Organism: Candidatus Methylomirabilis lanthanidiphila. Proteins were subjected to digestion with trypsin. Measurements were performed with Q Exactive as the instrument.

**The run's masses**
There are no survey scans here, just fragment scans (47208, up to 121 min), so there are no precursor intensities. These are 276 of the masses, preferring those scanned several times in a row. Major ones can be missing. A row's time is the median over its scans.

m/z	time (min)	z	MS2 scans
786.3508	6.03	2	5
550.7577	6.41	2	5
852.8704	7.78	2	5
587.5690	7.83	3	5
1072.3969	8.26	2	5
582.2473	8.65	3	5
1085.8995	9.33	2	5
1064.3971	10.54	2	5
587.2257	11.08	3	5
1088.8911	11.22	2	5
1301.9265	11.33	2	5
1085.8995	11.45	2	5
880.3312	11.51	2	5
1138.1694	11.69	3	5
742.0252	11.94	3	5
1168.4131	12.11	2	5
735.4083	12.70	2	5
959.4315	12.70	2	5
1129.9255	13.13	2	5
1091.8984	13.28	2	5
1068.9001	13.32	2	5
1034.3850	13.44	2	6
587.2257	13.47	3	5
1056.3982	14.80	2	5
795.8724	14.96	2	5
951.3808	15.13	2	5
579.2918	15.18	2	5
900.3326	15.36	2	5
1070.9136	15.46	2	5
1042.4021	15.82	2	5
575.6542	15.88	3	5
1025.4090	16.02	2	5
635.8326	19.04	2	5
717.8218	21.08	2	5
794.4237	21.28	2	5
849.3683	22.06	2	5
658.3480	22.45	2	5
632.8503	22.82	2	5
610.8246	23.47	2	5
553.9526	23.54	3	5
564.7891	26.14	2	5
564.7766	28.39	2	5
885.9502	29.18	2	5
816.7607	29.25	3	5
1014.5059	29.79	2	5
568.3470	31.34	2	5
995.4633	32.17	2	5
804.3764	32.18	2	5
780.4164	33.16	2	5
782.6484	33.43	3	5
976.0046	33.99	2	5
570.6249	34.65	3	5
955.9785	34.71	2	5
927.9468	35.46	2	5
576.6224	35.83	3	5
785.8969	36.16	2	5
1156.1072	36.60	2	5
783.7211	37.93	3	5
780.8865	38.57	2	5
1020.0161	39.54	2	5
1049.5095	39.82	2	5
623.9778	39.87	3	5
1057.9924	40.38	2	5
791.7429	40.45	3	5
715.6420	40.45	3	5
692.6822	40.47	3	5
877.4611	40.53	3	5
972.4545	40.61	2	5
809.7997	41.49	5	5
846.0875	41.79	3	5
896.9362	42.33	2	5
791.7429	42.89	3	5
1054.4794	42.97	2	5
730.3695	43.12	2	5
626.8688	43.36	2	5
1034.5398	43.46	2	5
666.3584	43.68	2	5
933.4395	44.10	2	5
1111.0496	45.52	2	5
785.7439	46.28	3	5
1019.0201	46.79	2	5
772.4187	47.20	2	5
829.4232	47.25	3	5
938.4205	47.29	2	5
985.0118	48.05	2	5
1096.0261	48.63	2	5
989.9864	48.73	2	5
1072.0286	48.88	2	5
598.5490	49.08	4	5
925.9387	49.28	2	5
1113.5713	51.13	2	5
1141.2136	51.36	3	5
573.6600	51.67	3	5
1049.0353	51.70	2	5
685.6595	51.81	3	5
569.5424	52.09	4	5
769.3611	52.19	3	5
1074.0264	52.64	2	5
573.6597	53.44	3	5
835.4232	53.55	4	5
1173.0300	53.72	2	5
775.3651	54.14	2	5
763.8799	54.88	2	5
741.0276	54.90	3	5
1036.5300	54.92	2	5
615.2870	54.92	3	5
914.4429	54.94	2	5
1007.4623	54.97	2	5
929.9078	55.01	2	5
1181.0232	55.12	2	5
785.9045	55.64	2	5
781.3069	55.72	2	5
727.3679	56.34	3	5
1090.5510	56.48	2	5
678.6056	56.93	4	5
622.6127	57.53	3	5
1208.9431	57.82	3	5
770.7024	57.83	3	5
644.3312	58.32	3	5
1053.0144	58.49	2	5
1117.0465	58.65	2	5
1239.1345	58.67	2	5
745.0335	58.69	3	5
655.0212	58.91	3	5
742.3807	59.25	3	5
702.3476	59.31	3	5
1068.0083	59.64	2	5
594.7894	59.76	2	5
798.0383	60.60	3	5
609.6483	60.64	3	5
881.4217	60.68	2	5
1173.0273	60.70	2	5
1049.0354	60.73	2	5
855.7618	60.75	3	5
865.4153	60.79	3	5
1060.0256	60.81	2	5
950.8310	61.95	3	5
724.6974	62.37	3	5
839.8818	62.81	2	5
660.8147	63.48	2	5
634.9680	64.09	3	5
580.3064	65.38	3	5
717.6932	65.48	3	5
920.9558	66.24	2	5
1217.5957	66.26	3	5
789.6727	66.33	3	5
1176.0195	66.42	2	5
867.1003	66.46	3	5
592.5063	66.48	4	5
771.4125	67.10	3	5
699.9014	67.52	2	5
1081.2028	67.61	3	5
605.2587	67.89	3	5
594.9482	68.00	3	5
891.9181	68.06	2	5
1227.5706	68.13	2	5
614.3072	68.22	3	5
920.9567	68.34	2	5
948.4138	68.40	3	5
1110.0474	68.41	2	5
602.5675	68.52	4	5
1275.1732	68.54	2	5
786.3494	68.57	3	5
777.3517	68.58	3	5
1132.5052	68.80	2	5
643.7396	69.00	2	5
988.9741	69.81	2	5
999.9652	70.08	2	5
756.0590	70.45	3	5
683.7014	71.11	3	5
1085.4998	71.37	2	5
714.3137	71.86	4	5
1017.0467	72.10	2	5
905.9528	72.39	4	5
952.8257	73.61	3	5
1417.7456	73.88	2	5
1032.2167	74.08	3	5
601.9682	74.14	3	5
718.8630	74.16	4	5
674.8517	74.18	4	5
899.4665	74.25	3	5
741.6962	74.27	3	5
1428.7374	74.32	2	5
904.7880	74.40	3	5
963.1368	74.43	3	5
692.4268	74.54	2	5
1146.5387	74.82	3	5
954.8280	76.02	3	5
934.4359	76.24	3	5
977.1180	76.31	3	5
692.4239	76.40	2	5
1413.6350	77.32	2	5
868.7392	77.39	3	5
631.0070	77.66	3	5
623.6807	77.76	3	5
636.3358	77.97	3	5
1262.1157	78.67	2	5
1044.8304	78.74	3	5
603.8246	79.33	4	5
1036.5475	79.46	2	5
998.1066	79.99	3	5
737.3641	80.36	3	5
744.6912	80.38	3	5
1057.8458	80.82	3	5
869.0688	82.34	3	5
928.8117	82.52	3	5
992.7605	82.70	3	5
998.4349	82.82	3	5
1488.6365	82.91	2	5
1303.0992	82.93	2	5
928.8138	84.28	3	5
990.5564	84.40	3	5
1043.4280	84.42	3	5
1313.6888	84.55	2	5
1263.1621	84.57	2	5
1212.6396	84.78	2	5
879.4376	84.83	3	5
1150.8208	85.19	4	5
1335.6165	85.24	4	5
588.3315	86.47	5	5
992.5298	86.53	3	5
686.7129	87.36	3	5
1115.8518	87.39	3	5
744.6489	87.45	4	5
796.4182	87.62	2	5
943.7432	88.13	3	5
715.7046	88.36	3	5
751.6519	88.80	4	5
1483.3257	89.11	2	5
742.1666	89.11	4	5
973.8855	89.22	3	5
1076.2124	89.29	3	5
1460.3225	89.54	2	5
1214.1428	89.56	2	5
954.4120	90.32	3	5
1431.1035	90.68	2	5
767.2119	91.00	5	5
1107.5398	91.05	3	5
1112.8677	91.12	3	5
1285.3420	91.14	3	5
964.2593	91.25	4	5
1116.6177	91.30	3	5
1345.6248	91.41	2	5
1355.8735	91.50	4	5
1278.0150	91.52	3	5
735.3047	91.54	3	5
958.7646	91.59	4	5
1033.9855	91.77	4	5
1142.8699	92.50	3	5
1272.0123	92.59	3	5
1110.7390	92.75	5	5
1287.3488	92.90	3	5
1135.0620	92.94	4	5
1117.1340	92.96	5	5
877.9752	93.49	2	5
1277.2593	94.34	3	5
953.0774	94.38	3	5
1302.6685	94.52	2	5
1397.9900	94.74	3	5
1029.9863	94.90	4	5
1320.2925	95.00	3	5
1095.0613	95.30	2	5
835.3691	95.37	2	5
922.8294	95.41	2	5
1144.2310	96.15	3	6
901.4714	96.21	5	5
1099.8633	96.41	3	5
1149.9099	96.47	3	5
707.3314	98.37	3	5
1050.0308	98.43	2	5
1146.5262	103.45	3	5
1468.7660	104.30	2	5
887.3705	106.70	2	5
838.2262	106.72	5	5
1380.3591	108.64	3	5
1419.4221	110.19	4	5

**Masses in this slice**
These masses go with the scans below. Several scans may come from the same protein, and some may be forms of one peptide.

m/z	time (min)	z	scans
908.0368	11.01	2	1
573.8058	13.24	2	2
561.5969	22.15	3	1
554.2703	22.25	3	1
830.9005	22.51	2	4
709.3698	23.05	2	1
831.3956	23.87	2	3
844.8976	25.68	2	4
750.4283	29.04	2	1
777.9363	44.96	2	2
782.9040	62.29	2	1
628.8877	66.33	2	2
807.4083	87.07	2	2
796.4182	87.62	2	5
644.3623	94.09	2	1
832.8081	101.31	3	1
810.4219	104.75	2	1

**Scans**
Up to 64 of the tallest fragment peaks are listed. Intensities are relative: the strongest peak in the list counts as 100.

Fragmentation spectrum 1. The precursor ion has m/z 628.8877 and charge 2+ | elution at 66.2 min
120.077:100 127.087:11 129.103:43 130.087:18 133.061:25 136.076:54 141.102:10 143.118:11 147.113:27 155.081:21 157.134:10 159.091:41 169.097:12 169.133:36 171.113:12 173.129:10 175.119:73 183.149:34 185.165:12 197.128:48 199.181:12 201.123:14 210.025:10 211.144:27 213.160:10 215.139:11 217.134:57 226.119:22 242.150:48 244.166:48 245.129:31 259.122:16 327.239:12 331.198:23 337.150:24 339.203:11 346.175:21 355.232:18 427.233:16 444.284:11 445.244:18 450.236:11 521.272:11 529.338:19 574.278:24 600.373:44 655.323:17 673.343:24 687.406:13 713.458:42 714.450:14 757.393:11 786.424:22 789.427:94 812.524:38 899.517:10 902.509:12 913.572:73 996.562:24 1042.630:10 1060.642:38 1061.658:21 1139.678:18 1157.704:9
Labelled peaks:
147.113: y1
244.166: y2
331.198: y3
444.284: y4
600.373: y6
713.458: y7
812.524: y8
913.572: y9
1060.642: y10
1157.704: y11
197.128: b2
445.244: b4
129.103: y1-H2O
130.087: y1-NH3
1042.630: y10-H2O
1139.678: y11-H2O
427.233: b4-H2O
169.133: a2
346.175: int. PFT
Top candidate: VPFTVIGVLSPK
Posterior probability: 0.99
Protein: Multidrug ABC transporter substrate-binding protein (MELA_02879, A0A564ZN03)

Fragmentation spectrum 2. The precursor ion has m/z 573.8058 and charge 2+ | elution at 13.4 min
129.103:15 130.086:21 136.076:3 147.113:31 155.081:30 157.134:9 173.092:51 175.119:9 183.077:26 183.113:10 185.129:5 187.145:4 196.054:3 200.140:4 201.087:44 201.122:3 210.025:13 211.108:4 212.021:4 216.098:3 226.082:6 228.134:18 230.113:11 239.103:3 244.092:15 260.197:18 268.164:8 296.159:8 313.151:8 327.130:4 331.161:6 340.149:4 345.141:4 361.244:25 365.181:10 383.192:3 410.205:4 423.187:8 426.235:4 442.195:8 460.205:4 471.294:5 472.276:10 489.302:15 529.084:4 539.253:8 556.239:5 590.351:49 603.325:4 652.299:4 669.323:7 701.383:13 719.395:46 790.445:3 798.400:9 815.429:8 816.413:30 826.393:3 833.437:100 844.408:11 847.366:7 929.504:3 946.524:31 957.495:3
Labelled peaks:
147.113: y1
260.197: y2
361.244: y3
489.302: y4
590.351: y5
719.395: y6
833.437: y7
946.524: y8
201.087: b2
129.103: y1-H2O
130.086: y1-NH3
471.294: y4-H2O
472.276: y4-NH3
701.383: y6-H2O
815.429: y7-H2O
816.413: y7-NH3
183.077: b2-H2O
296.159: b3-H2O
410.205: b4-H2O
173.092: a2
157.134: int. AL-CO
185.129: int. AL
200.140: int. LN-CO
216.098: int. NE-CO
226.082: int. NE-H2O
228.134: int. LN
230.113: int. TQ
244.092: int. NE
313.151: int. TQT-H2O
327.130: int. NET-H2O
331.161: int. TQT
345.141: int. NET
460.205: int. ETQT
Top candidate: EALNETQTIK
Posterior probability: 0.99
Protein: Uncharacterized protein (MELA_02082, A0A564ZLG0)

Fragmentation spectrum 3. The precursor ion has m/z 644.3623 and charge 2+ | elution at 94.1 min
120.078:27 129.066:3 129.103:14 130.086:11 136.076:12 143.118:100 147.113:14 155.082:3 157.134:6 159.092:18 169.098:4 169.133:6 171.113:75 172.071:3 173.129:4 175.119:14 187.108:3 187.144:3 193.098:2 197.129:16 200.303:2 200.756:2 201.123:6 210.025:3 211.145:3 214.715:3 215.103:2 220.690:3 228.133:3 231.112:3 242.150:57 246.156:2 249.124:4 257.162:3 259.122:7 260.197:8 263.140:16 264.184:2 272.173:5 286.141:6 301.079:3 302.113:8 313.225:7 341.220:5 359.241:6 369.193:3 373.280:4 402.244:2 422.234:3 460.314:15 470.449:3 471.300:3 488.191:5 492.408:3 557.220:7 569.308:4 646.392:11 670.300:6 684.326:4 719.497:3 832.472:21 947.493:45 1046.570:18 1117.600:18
Labelled peaks:
147.113: y1
260.197: y2
373.280: y3
460.314: y4
646.392: y5
832.472: y6
947.493: y7
1046.570: y8
1117.600: y9
171.113: b2
242.150: b3
341.220: b4
129.103: y1-H2O
130.086: y1-NH3
143.118: a2
313.225: a4
173.129: int. SL-CO
187.108: int. VD-CO
201.123: int. SL
215.103: int. VD
286.141: int. AVD
302.113: int. DW
488.191: int. DWW
159.092: immonium W
Top candidate: GLAVDWWSLLK
Posterior probability: 0.99
Protein: Cysteine protease (MELA_00253, A0A564ZEZ3)

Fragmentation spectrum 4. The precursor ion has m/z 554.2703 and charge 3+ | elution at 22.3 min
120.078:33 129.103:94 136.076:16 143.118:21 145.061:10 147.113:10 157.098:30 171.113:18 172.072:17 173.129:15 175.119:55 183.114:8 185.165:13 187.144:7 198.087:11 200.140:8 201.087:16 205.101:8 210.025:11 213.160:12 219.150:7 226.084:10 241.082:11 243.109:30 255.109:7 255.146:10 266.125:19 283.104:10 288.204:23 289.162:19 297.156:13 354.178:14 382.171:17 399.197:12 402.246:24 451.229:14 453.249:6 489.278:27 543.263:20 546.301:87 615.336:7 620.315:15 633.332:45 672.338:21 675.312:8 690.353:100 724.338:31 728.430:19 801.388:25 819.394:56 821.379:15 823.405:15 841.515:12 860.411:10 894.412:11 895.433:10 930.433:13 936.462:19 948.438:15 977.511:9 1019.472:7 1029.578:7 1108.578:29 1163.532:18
Labelled peaks:
175.119: y1
289.162: y2
402.246: y3
489.278: y4
546.301: y5
633.332: y6
690.353: y7
819.394: y8
948.438: y9
1019.472: y10
1163.532: y12
157.098: b2
399.197: b5
672.338: y7-H2O
801.388: y8-H2O
930.433: y9-H2O
382.171: b5-NH3
129.103: a2
143.118: int. AV-CO
145.061: int. GS
171.113: int. AV
172.072: int. NG
201.087: int. AE
243.109: int. NGA
Top candidate: GVNGAVGSAEEGSGSINR
Posterior probability: 0.99
Protein: Uncharacterized protein (MELA_02082, A0A564ZLG0)

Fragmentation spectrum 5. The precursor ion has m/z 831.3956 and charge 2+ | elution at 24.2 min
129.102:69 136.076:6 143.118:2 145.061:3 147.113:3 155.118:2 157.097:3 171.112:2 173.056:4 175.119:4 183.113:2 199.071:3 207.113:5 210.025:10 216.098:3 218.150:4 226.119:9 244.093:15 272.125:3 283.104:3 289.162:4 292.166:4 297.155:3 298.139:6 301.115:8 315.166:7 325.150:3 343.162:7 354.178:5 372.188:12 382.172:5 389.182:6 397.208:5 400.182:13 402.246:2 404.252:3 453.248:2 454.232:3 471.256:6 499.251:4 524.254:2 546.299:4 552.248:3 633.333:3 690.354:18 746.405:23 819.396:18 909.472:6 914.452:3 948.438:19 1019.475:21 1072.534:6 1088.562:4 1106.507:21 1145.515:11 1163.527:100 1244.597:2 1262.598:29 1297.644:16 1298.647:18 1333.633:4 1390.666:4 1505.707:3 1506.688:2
Against scan 4, the neutral mass is about 0.99 Da heavier. Shared peaks include scan 4's y3, y5, y6, y7, y8, y9, y10 and y12. Moved by the same mass: scan 4's b5 to 400.182.
Labelled peaks:
175.119: y1
289.162: y2
402.246: y3
546.299: y5
633.333: y6
690.354: y7
819.396: y8
948.438: y9
1019.475: y10
1106.507: y11
1163.527: y12
1262.598: y13
1333.633: y14
1390.666: y15
157.097: b2
272.125: b3
400.182: b5
499.251: b6
1145.515: y12-H2O
1244.597: y13-H2O
382.172: b5-H2O
129.102: a2
372.188: a5
471.256: a6
143.118: int. AV-CO
145.061: int. GS
171.112: int. AV
173.056: int. N(+0.98)G
216.098: int. GSA
244.093: int. N(+0.98)GA
297.155: int. SIN-H2O
315.166: int. SIN
343.162: int. VN(+0.98)GA
Top candidate: GVN(+0.98)GAVGSAEEGSGSINR
Posterior probability: 0.99
Protein: Uncharacterized protein (MELA_02082, A0A564ZLG0)

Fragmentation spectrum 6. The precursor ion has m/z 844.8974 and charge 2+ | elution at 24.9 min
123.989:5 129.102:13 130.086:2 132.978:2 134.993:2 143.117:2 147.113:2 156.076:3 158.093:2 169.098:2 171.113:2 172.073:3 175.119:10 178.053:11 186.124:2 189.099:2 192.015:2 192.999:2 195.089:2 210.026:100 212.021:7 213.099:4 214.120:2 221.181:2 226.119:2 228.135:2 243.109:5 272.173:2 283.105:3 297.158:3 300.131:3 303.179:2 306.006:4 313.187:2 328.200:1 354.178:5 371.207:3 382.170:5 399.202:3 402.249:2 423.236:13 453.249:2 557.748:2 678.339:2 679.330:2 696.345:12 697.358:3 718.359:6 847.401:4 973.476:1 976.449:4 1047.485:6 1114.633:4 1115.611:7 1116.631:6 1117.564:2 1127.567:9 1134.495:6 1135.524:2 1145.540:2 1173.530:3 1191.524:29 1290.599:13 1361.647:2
Labelled peaks:
175.119: y1
402.249: y3
718.359: y7
847.401: y8
976.449: y9
1047.485: y10
1134.495: y11
1191.524: y12
1290.599: y13
1361.647: y14
399.202: b5
158.093: y1-NH3
1173.530: y12-H2O
382.170: b5-NH3
696.345: b9-NH3
129.102: a2
371.207: a5
228.135: int. GAV
243.109: int. NGA
Top candidate: GVNGAVGSAEEGSGS(+27.99)INR
Posterior probability: 0.45
Other contenders: GVNGAVGSAEEGS(+27.99)GSINR, probability 0.45
Positional isomers that this scan does not fully resolve.
Protein: Uncharacterized protein (MELA_02082, A0A564ZLG0)

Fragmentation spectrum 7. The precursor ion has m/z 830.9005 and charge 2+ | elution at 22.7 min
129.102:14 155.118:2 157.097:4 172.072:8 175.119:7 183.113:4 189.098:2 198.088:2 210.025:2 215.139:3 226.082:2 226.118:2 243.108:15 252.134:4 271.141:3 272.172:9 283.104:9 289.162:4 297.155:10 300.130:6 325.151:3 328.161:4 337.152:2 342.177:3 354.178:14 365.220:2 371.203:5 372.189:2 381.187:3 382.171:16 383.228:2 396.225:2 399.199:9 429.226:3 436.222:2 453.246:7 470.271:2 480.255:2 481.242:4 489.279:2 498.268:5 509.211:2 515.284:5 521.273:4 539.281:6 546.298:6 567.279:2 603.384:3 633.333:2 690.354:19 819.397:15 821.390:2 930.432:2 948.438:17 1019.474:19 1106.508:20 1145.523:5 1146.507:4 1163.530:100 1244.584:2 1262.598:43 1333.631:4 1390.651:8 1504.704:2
Same neutral mass as scan 4, in a different charge state and at about the same time. Shared peaks include that scan's y4, y5, y6, y7, y8, y9, y10 and y12.
Labelled peaks:
175.119: y1
289.162: y2
489.279: y4
546.298: y5
633.333: y6
690.354: y7
819.397: y8
948.438: y9
1019.474: y10
1106.508: y11
1163.530: y12
1262.598: y13
1333.631: y14
1390.651: y15
1504.704: y16
157.097: b2
271.141: b3
328.161: b4
399.199: b5
498.268: b6
930.432: y9-H2O
1145.523: y12-H2O
1146.507: y12-NH3
1244.584: y13-H2O
381.187: b5-H2O
382.171: b5-NH3
480.255: b6-H2O
481.242: b6-NH3
129.102: a2
371.203: a5
470.271: a6
172.072: int. NG
243.108: int. NGA
342.177: int. VNGA
372.189: int. GSIN
Top candidate: GVNGAVGSAEEGSGSINR
Posterior probability: 0.99
Protein: Uncharacterized protein (MELA_02082, A0A564ZLG0)

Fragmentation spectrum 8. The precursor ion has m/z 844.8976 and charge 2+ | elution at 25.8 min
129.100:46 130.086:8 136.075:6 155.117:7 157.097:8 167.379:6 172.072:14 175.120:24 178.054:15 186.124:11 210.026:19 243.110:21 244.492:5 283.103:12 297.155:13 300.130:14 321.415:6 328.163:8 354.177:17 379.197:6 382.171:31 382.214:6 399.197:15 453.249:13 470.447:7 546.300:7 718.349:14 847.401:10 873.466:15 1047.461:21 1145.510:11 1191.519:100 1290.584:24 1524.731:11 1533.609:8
Compared with scan 4, the neutral mass is about 27.99 Da heavier. Recurring here: that scan's b2, b5, y1 and y5. Shifted by that mass: scan 4's y7 to 718.349, y8 to 847.401, y10 to 1047.461, y12 to 1191.519.
Labelled peaks:
175.120: y1
546.300: y5
718.349: y7
847.401: y8
1047.461: y10
1191.519: y12
1290.584: y13
157.097: b2
328.163: b4
399.197: b5
382.171: b5-NH3
129.100: a2
172.072: int. NG
243.110: int. NGA
Top candidate: GVNGAVGSAEEGS(+27.99)GSINR
Posterior probability: 0.85
Protein: Uncharacterized protein (MELA_02082, A0A564ZLG0)

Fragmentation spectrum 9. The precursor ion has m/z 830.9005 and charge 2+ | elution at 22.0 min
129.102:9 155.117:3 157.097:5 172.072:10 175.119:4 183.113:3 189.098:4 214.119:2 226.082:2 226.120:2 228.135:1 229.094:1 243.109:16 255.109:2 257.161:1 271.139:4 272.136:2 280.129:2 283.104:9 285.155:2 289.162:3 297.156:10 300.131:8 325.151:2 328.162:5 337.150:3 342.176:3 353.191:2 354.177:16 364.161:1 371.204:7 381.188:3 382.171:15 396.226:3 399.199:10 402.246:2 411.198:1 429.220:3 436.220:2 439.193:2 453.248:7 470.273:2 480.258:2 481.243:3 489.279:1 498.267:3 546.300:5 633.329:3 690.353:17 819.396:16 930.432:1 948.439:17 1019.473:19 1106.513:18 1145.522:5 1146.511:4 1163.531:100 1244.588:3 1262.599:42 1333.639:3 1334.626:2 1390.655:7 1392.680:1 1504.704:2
Same precursor as scan 7. The peaks in common include that scan's y9, y10, y11, y12, y13, y14, y15 and y16.
Labelled peaks:
175.119: y1
289.162: y2
402.246: y3
489.279: y4
546.300: y5
633.329: y6
690.353: y7
819.396: y8
948.439: y9
1019.473: y10
1106.513: y11
1163.531: y12
1262.599: y13
1333.639: y14
1390.655: y15
1504.704: y16
157.097: b2
271.139: b3
328.162: b4
399.199: b5
498.267: b6
272.136: y2-NH3
930.432: y9-H2O
1145.522: y12-H2O
1146.511: y12-NH3
1244.588: y13-H2O
381.188: b5-H2O
382.171: b5-NH3
480.258: b6-H2O
481.243: b6-NH3
129.102: a2
371.204: a5
470.273: a6
172.072: int. NG
214.119: int. VN
228.135: int. IN
243.109: int. NGA
285.155: int. GAVG
342.176: int. VNGA
Top candidate: GVNGAVGSAEEGSGSINR
Posterior probability: 0.99
Protein: Uncharacterized protein (MELA_02082, A0A564ZLG0)

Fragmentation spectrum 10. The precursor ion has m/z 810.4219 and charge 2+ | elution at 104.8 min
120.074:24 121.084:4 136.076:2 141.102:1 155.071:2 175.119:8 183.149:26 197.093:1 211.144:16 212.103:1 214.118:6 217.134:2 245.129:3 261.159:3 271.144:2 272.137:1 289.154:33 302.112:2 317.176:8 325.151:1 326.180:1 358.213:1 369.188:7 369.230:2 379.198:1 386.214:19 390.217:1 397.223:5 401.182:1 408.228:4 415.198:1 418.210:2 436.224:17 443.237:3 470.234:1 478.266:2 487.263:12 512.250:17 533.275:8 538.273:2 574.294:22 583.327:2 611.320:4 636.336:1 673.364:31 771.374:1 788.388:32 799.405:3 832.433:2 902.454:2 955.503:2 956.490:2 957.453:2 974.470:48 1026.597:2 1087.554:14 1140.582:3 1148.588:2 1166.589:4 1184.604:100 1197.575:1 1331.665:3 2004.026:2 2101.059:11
Labelled peaks:
175.119: y1
386.214: y3
487.263: y4
574.294: y5
673.364: y6
788.388: y7
974.470: y8
1087.554: y9
1184.604: y10
289.154: b2
436.224: b3
533.275: b4
832.433: b6
1331.665: b11
272.137: y2-NH3
369.188: y3-NH3
470.234: y4-NH3
1166.589: y10-H2O
271.144: b2-H2O
418.210: b3-H2O
261.159: a2
408.228: a3
183.149: int. PL-CO
211.144: int. PL
212.103: int. PN
217.134: int. FP-CO
245.129: int. FP
302.112: int. WD
358.213: int. FPL
397.223: int. PLW
401.182: int. WDV
415.198: int. LWD
512.250: int. PLWD
611.320: int. PLWDV
Top candidate: (+27.99)-LFFPLWDVSTPNR
Posterior probability: 0.85
Protein: Uncharacterized protein (MELA_02082, A0A564ZLG0)

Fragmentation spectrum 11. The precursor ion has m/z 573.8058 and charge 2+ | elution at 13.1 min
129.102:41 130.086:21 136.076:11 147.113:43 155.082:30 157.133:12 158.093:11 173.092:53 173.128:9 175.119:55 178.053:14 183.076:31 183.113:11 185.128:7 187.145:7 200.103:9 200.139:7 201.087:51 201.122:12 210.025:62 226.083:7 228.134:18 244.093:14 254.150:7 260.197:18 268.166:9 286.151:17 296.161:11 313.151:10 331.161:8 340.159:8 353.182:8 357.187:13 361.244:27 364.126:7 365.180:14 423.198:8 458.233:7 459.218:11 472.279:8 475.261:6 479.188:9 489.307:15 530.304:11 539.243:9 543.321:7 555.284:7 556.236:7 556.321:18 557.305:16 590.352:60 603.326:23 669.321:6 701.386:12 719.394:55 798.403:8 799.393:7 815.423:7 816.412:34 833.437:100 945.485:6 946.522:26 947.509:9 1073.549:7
Same precursor as scan 2 and at about the same time. The peaks in common include scan 2's y1, y2, y3, y4, y5, y6, y7 and y8.
Labelled peaks:
147.113: y1
260.197: y2
361.244: y3
489.307: y4
590.352: y5
719.394: y6
833.437: y7
946.522: y8
201.087: b2
129.102: y1-H2O
130.086: y1-NH3
472.279: y4-NH3
701.386: y6-H2O
815.423: y7-H2O
816.412: y7-NH3
183.076: b2-H2O
296.161: b3-H2O
539.243: b5-H2O
173.092: a2
157.133: int. AL-CO
185.128: int. AL
200.139: int. LN-CO
226.083: int. NE-H2O
228.134: int. LN
244.093: int. NE
313.151: int. TQT-H2O
331.161: int. TQT
Top candidate: EALNETQTIK
Posterior probability: 0.99
Protein: Uncharacterized protein (MELA_02082, A0A564ZLG0)

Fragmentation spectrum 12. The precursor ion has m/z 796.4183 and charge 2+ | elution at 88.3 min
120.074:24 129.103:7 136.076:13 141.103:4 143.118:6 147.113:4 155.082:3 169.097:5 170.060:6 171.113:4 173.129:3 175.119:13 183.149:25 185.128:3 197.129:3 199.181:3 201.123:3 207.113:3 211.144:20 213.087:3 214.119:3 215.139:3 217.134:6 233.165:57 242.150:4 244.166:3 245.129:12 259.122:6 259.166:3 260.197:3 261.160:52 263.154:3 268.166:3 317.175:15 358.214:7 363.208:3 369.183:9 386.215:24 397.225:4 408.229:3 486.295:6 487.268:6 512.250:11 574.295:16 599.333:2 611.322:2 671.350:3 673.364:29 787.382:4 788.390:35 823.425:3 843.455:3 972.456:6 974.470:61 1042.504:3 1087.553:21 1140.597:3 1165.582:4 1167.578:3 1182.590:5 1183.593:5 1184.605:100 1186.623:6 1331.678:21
Compared with scan 10, this peptide measures about 28.01 Da lighter. Recurring here: scan 10's y1, y3, y5, y6, y7, y8, y9 and y10.
Labelled peaks:
175.119: y1
386.215: y3
574.295: y5
673.364: y6
788.390: y7
974.470: y8
1087.553: y9
1184.605: y10
1331.678: y11
261.160: b2
408.229: b3
1167.578: y10-NH3
233.165: a2
183.149: int. PL-CO
211.144: int. PL
217.134: int. FP-CO
245.129: int. FP
358.214: int. FPL
397.225: int. PLW
512.250: int. PLWD
611.322: int. PLWDV
Top candidate: LFFPLWDVSTPNR
Posterior probability: 0.99
Protein: Uncharacterized protein (MELA_02082, A0A564ZLG0)

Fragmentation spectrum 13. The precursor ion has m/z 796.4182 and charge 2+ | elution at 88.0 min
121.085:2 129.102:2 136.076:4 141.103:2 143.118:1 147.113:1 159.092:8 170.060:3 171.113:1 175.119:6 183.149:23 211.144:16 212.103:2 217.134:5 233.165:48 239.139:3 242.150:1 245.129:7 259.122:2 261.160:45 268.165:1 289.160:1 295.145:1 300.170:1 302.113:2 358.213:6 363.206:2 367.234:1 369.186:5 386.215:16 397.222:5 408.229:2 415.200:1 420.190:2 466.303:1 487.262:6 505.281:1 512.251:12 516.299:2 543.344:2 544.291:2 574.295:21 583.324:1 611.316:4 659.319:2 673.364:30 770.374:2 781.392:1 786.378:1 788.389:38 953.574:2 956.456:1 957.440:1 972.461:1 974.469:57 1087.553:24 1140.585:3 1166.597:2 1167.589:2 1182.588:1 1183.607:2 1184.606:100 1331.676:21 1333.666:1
The same precursor as scan 12 and at about the same time. Shared peaks include that scan's y3, y5, y6, y7, y8, y9, y10 and y11.
Labelled peaks:
175.119: y1
289.160: y2
386.215: y3
487.262: y4
574.295: y5
673.364: y6
788.389: y7
974.469: y8
1087.553: y9
1184.606: y10
1331.676: y11
261.160: b2
408.229: b3
505.281: b4
369.186: y3-NH3
770.374: y7-H2O
956.456: y8-H2O
957.440: y8-NH3
1166.597: y10-H2O
1167.589: y10-NH3
233.165: a2
183.149: int. PL-CO
211.144: int. PL
212.103: int. PN
217.134: int. FP-CO
245.129: int. FP
295.145: int. FF
300.170: int. LW
302.113: int. WD
358.213: int. FPL
397.222: int. PLW
415.200: int. LWD
512.251: int. PLWD
544.291: int. FPLW
611.316: int. PLWDV
159.092: immonium W
Top candidate: LFFPLWDVSTPNR
Posterior probability: 0.99
Protein: Uncharacterized protein (MELA_02082, A0A564ZLG0)

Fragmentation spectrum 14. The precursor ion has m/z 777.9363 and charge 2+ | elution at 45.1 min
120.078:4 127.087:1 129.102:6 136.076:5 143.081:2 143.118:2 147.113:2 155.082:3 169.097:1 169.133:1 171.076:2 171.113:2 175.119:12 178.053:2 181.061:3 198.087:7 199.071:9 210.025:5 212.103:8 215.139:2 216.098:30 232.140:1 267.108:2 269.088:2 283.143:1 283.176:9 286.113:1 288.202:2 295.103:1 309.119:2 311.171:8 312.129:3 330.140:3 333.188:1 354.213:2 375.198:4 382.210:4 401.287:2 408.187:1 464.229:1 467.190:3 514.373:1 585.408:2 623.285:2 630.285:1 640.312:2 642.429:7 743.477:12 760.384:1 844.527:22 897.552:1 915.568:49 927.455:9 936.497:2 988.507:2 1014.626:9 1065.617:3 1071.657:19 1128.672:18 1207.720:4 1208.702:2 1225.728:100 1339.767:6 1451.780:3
Labelled peaks:
175.119: y1
288.202: y2
401.287: y3
514.373: y4
585.408: y5
642.429: y6
743.477: y7
844.527: y8
915.568: y9
1014.626: y10
1071.657: y11
1128.672: y12
1225.728: y13
1339.767: y14
216.098: b2
330.140: b3
640.312: b7
897.552: y9-H2O
1207.720: y13-H2O
1208.702: y13-NH3
198.087: b2-H2O
199.071: b2-NH3
312.129: b3-H2O
467.190: b5-NH3
623.285: b7-NH3
127.087: int. PG-CO
143.118: int. VA-CO
155.082: int. PG
171.113: int. VA
212.103: int. NP
311.171: int. PGGV
382.210: int. PGGVA
Top candidate: NTNPGGVATTGALLIR
Posterior probability: 0.99
Protein: Cysteine protease (MELA_00253, A0A564ZEZ3)

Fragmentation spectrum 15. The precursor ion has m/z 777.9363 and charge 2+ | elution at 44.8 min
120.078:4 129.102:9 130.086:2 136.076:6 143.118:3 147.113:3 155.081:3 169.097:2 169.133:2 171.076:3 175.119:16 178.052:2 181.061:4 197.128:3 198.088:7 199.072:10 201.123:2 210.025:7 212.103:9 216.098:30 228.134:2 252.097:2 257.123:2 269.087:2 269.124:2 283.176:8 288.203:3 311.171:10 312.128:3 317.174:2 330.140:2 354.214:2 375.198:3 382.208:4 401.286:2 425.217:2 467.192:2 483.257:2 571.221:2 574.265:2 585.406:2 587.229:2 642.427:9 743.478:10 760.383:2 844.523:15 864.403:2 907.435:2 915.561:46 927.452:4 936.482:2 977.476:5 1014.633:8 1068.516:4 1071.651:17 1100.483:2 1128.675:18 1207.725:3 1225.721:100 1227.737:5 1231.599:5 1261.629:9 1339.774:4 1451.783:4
The same precursor as scan 14 and at about the same time. Shared peaks include that scan's y7, y8, y9, y10, y11, y12, y13 and y14.
Labelled peaks:
175.119: y1
288.203: y2
401.286: y3
585.406: y5
642.427: y6
743.478: y7
844.523: y8
915.561: y9
1014.633: y10
1071.651: y11
1128.675: y12
1225.721: y13
1339.774: y14
216.098: b2
330.140: b3
1207.725: y13-H2O
198.088: b2-H2O
199.072: b2-NH3
312.128: b3-H2O
467.192: b5-NH3
155.081: int. PG
212.103: int. NP
228.134: int. GVA
269.124: int. NPG
311.171: int. PGGV
382.208: int. PGGVA
483.257: int. PGGVAT
Top candidate: NTNPGGVATTGALLIR
Posterior probability: 0.99
Protein: Cysteine protease (MELA_00253, A0A564ZEZ3)

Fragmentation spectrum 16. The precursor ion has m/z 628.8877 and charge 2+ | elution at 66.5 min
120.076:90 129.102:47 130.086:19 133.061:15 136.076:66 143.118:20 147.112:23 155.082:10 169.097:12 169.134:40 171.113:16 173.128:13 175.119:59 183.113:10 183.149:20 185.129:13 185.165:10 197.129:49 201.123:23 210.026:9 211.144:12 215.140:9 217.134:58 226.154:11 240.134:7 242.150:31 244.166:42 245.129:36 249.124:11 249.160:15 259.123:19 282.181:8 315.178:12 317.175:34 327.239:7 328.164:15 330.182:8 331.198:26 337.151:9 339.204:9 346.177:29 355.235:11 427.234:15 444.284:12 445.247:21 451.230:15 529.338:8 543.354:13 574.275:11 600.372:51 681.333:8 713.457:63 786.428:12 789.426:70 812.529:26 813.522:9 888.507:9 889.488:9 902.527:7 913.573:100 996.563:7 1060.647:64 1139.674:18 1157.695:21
Same precursor as scan 1 and at about the same time. Shared peaks include scan 1's y3, y4, y6, y7, y8, y9, y10 and y11.
Labelled peaks:
147.112: y1
244.166: y2
331.198: y3
444.284: y4
543.354: y5
600.372: y6
713.457: y7
812.529: y8
913.573: y9
1060.647: y10
1157.695: y11
197.129: b2
445.247: b4
129.102: y1-H2O
130.086: y1-NH3
226.154: y2-H2O
1139.674: y11-H2O
427.234: b4-H2O
169.134: a2
328.164: int. PFT-H2O
346.177: int. PFT
Top candidate: VPFTVIGVLSPK
Posterior probability: 0.99
Protein: Multidrug ABC transporter substrate-binding protein (MELA_02879, A0A564ZN03)

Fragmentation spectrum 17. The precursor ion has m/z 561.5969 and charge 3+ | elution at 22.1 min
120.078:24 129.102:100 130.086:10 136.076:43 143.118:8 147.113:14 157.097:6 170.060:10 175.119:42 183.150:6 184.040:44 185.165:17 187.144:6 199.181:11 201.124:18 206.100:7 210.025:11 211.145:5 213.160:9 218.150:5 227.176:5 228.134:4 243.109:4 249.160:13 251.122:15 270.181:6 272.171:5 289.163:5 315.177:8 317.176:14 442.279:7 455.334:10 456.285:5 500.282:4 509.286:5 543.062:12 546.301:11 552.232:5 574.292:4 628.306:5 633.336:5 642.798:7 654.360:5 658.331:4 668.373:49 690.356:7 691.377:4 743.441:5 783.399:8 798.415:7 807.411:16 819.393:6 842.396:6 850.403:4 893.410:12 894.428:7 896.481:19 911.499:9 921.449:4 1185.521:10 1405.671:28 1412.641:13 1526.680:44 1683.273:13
Compared with scan 4, this peptide measures about 21.98 Da heavier. Shared peaks include that scan's b2, y1, y2, y5, y6, y7 and y8. Shifted by that mass: that scan's y12 to 1185.521.
Labelled peaks:
175.119: y1
289.163: y2
546.301: y5
633.336: y6
690.356: y7
819.393: y8
1185.521: y12
642.798: y13++
1412.641: y15
1526.680: y16
157.097: b2
129.102: a2
228.134: int. GAV
243.109: int. NGA
Top candidate: GVNGAVGSAEEGSGSINR + a sodium ion in place of a proton (+21.982 Da) (site open)
Posterior probability: 0.90
Protein: Uncharacterized protein (MELA_02082, A0A564ZLG0)

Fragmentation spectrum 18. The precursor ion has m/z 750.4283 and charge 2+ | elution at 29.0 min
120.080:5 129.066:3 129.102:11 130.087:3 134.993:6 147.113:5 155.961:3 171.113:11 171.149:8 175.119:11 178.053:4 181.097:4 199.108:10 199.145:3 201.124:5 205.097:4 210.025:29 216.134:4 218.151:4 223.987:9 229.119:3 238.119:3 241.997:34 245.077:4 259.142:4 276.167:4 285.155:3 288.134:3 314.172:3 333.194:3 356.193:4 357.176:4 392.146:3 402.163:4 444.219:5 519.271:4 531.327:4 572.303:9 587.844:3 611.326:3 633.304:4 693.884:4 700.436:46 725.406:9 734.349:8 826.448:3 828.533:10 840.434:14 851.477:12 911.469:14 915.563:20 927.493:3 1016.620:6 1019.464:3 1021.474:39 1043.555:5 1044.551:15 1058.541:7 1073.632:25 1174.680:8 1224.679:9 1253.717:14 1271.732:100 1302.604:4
Labelled peaks:
175.119: y1
276.167: y2
700.436: y6
828.533: y7
915.563: y8
1016.620: y9
1073.632: y10
1174.680: y11
587.844: y11++
1271.732: y12
693.884: y13++
229.119: b2
1224.679: b12
259.142: y2-NH3
1253.717: y12-H2O
201.124: a2
171.113: int. PT-CO
181.097: int. PT-H2O
199.108: int. PT
216.134: int. SK
357.176: int. PTGT
572.303: int. PTGTSK
Top candidate: LDPTGTSKPTLLTR
Posterior probability: 0.99
Protein: Cysteine protease (MELA_00253, A0A564ZEZ3)

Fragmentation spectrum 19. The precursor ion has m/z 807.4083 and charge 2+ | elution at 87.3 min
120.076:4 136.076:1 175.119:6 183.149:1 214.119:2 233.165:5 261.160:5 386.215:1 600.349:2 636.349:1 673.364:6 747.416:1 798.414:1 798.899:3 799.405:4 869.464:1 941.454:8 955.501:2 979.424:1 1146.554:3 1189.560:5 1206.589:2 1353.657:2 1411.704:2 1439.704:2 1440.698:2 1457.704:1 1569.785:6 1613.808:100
Labelled peaks:
175.119: y1
386.215: y3
673.364: y6
1206.589: y10
1353.657: y11
261.160: b2
941.454: b7
1439.704: b12
979.424: y8-NH3
1189.560: y10-NH3
600.349: b5-H2O
233.165: a2
1411.704: a12
798.899: p-NH3++
1613.808: p
799.405: p-NH3++ M+1
1440.698: b12 M+1
Top candidate: LFFPLWDVSTPNR with a sodium ion in place of a proton (+21.982 Da) (unlocalised)
Posterior probability: 0.40
Protein: Uncharacterized protein (MELA_02082, A0A564ZLG0), if the peptide is right

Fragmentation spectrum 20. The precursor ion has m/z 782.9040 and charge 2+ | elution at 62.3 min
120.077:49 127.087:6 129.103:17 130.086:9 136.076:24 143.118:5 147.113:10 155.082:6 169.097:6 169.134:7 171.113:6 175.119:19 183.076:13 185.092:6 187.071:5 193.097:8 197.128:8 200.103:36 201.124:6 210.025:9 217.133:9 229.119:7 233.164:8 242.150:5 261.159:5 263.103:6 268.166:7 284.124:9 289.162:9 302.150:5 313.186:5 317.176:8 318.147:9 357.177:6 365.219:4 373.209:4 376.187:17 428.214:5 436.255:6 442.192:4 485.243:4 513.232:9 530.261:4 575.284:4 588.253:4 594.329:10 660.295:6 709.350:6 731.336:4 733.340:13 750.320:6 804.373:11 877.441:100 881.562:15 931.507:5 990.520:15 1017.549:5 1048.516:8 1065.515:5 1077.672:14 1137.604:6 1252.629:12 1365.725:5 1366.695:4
Labelled peaks:
147.113: y1
365.219: y3
436.255: y4
594.329: y6
709.350: y7
877.441: y9
990.520: y10
1137.604: y11
1252.629: y12
1365.725: y13
200.103: b2
313.186: b3
428.214: b4
575.284: b5
129.103: y1-H2O
130.086: y1-NH3
201.124: y2-NH3
183.076: b2-NH3
284.124: int. PAD
357.177: int. QLD
376.187: int. LDF
442.192: int. PADSA
513.232: int. PADSAA
Top candidate: AQLDFIPADSAAFAK
Posterior probability: 0.99
Protein: AcT domain-containing protein (MELA_02028, A0A564ZKD2)

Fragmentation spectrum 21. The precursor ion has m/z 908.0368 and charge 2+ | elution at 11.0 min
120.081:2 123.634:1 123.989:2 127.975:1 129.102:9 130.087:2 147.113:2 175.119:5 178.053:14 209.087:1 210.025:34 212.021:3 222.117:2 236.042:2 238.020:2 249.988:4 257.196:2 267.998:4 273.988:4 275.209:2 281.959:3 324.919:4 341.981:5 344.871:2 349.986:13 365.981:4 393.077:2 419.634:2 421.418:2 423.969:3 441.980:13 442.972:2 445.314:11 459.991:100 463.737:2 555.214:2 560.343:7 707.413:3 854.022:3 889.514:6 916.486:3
Labelled peaks: none made
Top candidate: no confident match

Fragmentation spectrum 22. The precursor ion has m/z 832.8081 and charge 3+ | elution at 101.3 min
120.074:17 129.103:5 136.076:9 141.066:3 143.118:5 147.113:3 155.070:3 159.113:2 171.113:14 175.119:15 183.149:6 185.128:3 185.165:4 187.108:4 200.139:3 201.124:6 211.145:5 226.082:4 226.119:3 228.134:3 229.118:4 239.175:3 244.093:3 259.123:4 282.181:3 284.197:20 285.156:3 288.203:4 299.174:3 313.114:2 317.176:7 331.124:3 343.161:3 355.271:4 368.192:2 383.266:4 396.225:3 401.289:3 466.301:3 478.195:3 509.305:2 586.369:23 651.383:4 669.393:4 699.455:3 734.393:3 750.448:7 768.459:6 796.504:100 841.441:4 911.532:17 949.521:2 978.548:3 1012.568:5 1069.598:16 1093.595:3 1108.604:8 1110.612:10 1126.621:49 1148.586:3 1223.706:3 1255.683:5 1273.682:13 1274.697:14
Labelled peaks:
175.119: y1
288.203: y2
401.289: y3
586.369: y5
699.455: y6
796.504: y7
911.532: y8
1012.568: y9
1069.598: y10
1126.621: y11
1273.682: y12
171.113: b2
284.197: b3
383.266: b4
669.393: b7
768.459: b8
1110.612: b11
1223.706: b12
1108.604: y11-H2O
1255.683: y12-H2O
651.383: b7-H2O
750.448: b8-H2O
1093.595: b11-NH3
143.118: a2
355.271: a4
183.149: int. PI-CO
185.128: int. AL
200.139: int. NL-CO
201.124: int. TV
211.145: int. PI
226.082: int. EN-H2O
228.134: int. NL
229.118: int. VE
244.093: int. EN
285.156: int. VGQ
299.174: int. IGQ
331.124: int. GGTD
343.161: int. VEN
396.225: int. PIGQ
509.305: int. PIGQI
Top candidate: VALVGQTVVENLFGGTDPIGQIIR
Posterior probability: 0.90
Protein: Multidrug ABC transporter substrate-binding protein (MELA_02879, A0A564ZN03)

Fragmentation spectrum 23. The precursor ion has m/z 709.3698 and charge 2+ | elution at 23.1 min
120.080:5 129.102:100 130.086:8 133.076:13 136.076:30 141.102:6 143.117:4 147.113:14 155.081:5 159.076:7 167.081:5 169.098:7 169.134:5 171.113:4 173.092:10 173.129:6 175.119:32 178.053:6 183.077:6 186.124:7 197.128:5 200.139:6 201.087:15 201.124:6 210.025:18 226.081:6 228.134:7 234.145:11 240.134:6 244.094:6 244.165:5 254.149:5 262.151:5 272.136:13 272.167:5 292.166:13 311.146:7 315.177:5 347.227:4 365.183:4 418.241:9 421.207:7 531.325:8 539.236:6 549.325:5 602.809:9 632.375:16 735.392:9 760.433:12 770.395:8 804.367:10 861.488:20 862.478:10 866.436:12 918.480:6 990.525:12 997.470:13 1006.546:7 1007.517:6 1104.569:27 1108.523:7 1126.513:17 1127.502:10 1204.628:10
Against scan 2, this peptide measures about 271.13 Da heavier. Recurring here: that scan's b2. Moved by the same mass: that scan's y1 to 418.241 (y3 here), y2 to 531.325 (y4 here), y3 to 632.375 (y5 here), y4 to 760.433 (y6 here), y5 to 861.488 (y7 here).
Labelled peaks:
175.119: y1
262.151: y2
418.241: y3
531.325: y4
632.375: y5
760.433: y6
861.488: y7
990.525: y8
1104.569: y9
201.087: b2
183.077: b2-H2O
173.092: a2
Top candidate: EALNETQTIK(+27.99)SR
Posterior probability: 0.85
Other contenders: EALNETQTIKS(+27.99)R, probability 0.05
Positional isomers that this scan does not fully resolve.
Protein: Uncharacterized protein (MELA_02082, A0A564ZLG0)

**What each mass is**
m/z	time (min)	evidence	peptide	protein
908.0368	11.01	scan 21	no label	-
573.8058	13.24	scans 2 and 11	EALNETQTIK	Uncharacterized protein (A0A564ZLG0)
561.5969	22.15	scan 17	GVNGAVGSAEEGSGSINR + a sodium ion in place of a proton (+21.982 Da) (site open)	Uncharacterized protein (A0A564ZLG0)
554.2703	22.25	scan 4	GVNGAVGSAEEGSGSINR	Uncharacterized protein (A0A564ZLG0)
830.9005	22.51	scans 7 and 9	GVNGAVGSAEEGSGSINR	Uncharacterized protein (A0A564ZLG0)
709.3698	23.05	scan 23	EALNETQTIK(+27.99)SR (site uncertain)	Uncharacterized protein (A0A564ZLG0)
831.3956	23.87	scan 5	GVN(+0.98)GAVGSAEEGSGSINR	Uncharacterized protein (A0A564ZLG0)
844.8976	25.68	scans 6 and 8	GVNGAVGSAEEGS(+27.99)GSINR	Uncharacterized protein (A0A564ZLG0)
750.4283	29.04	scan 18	LDPTGTSKPTLLTR	Cysteine protease (A0A564ZEZ3)
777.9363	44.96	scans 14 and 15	NTNPGGVATTGALLIR	Cysteine protease (A0A564ZEZ3)
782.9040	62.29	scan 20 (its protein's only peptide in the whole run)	AQLDFIPADSAAFAK	AcT domain-containing protein (A0A564ZKD2) (rests on one peptide)
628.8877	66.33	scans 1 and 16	VPFTVIGVLSPK	Multidrug ABC transporter substrate-binding protein (A0A564ZN03)
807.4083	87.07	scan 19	LFFPLWDVSTPNR with a sodium ion in place of a proton (+21.982 Da); the site is not settled (only a guess)	Uncharacterized protein (A0A564ZLG0), if the peptide is right
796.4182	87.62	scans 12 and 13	LFFPLWDVSTPNR	Uncharacterized protein (A0A564ZLG0)
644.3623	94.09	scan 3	GLAVDWWSLLK	Cysteine protease (A0A564ZEZ3)
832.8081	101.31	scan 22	VALVGQTVVENLFGGTDPIGQIIR	Multidrug ABC transporter substrate-binding protein (A0A564ZN03)
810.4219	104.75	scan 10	(+27.99)-LFFPLWDVSTPNR	Uncharacterized protein (A0A564ZLG0)

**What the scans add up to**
- Scans 1, 16 and 22: 2 peptides of Multidrug ABC transporter substrate-binding protein (MELA_02879, A0A564ZN03). These scans cover residues 154-177 and 181-192 of its 410 residues.
- Scans 2, 4, 5, 6, 7, 8, 9, 10, 11, 12, 13, 17 and 23: 4 peptides of Uncharacterized protein (MELA_02082, A0A564ZLG0). These scans cover residues 33-45, 54-65 and 91-108 of its 534 residues. Scan 19 may belong here too.
- Scans 3, 14, 15 and 18: 3 peptides of Cysteine protease (MELA_00253, A0A564ZEZ3). These scans cover residues 174-187, 245-260 and 283-293 of its 304 residues.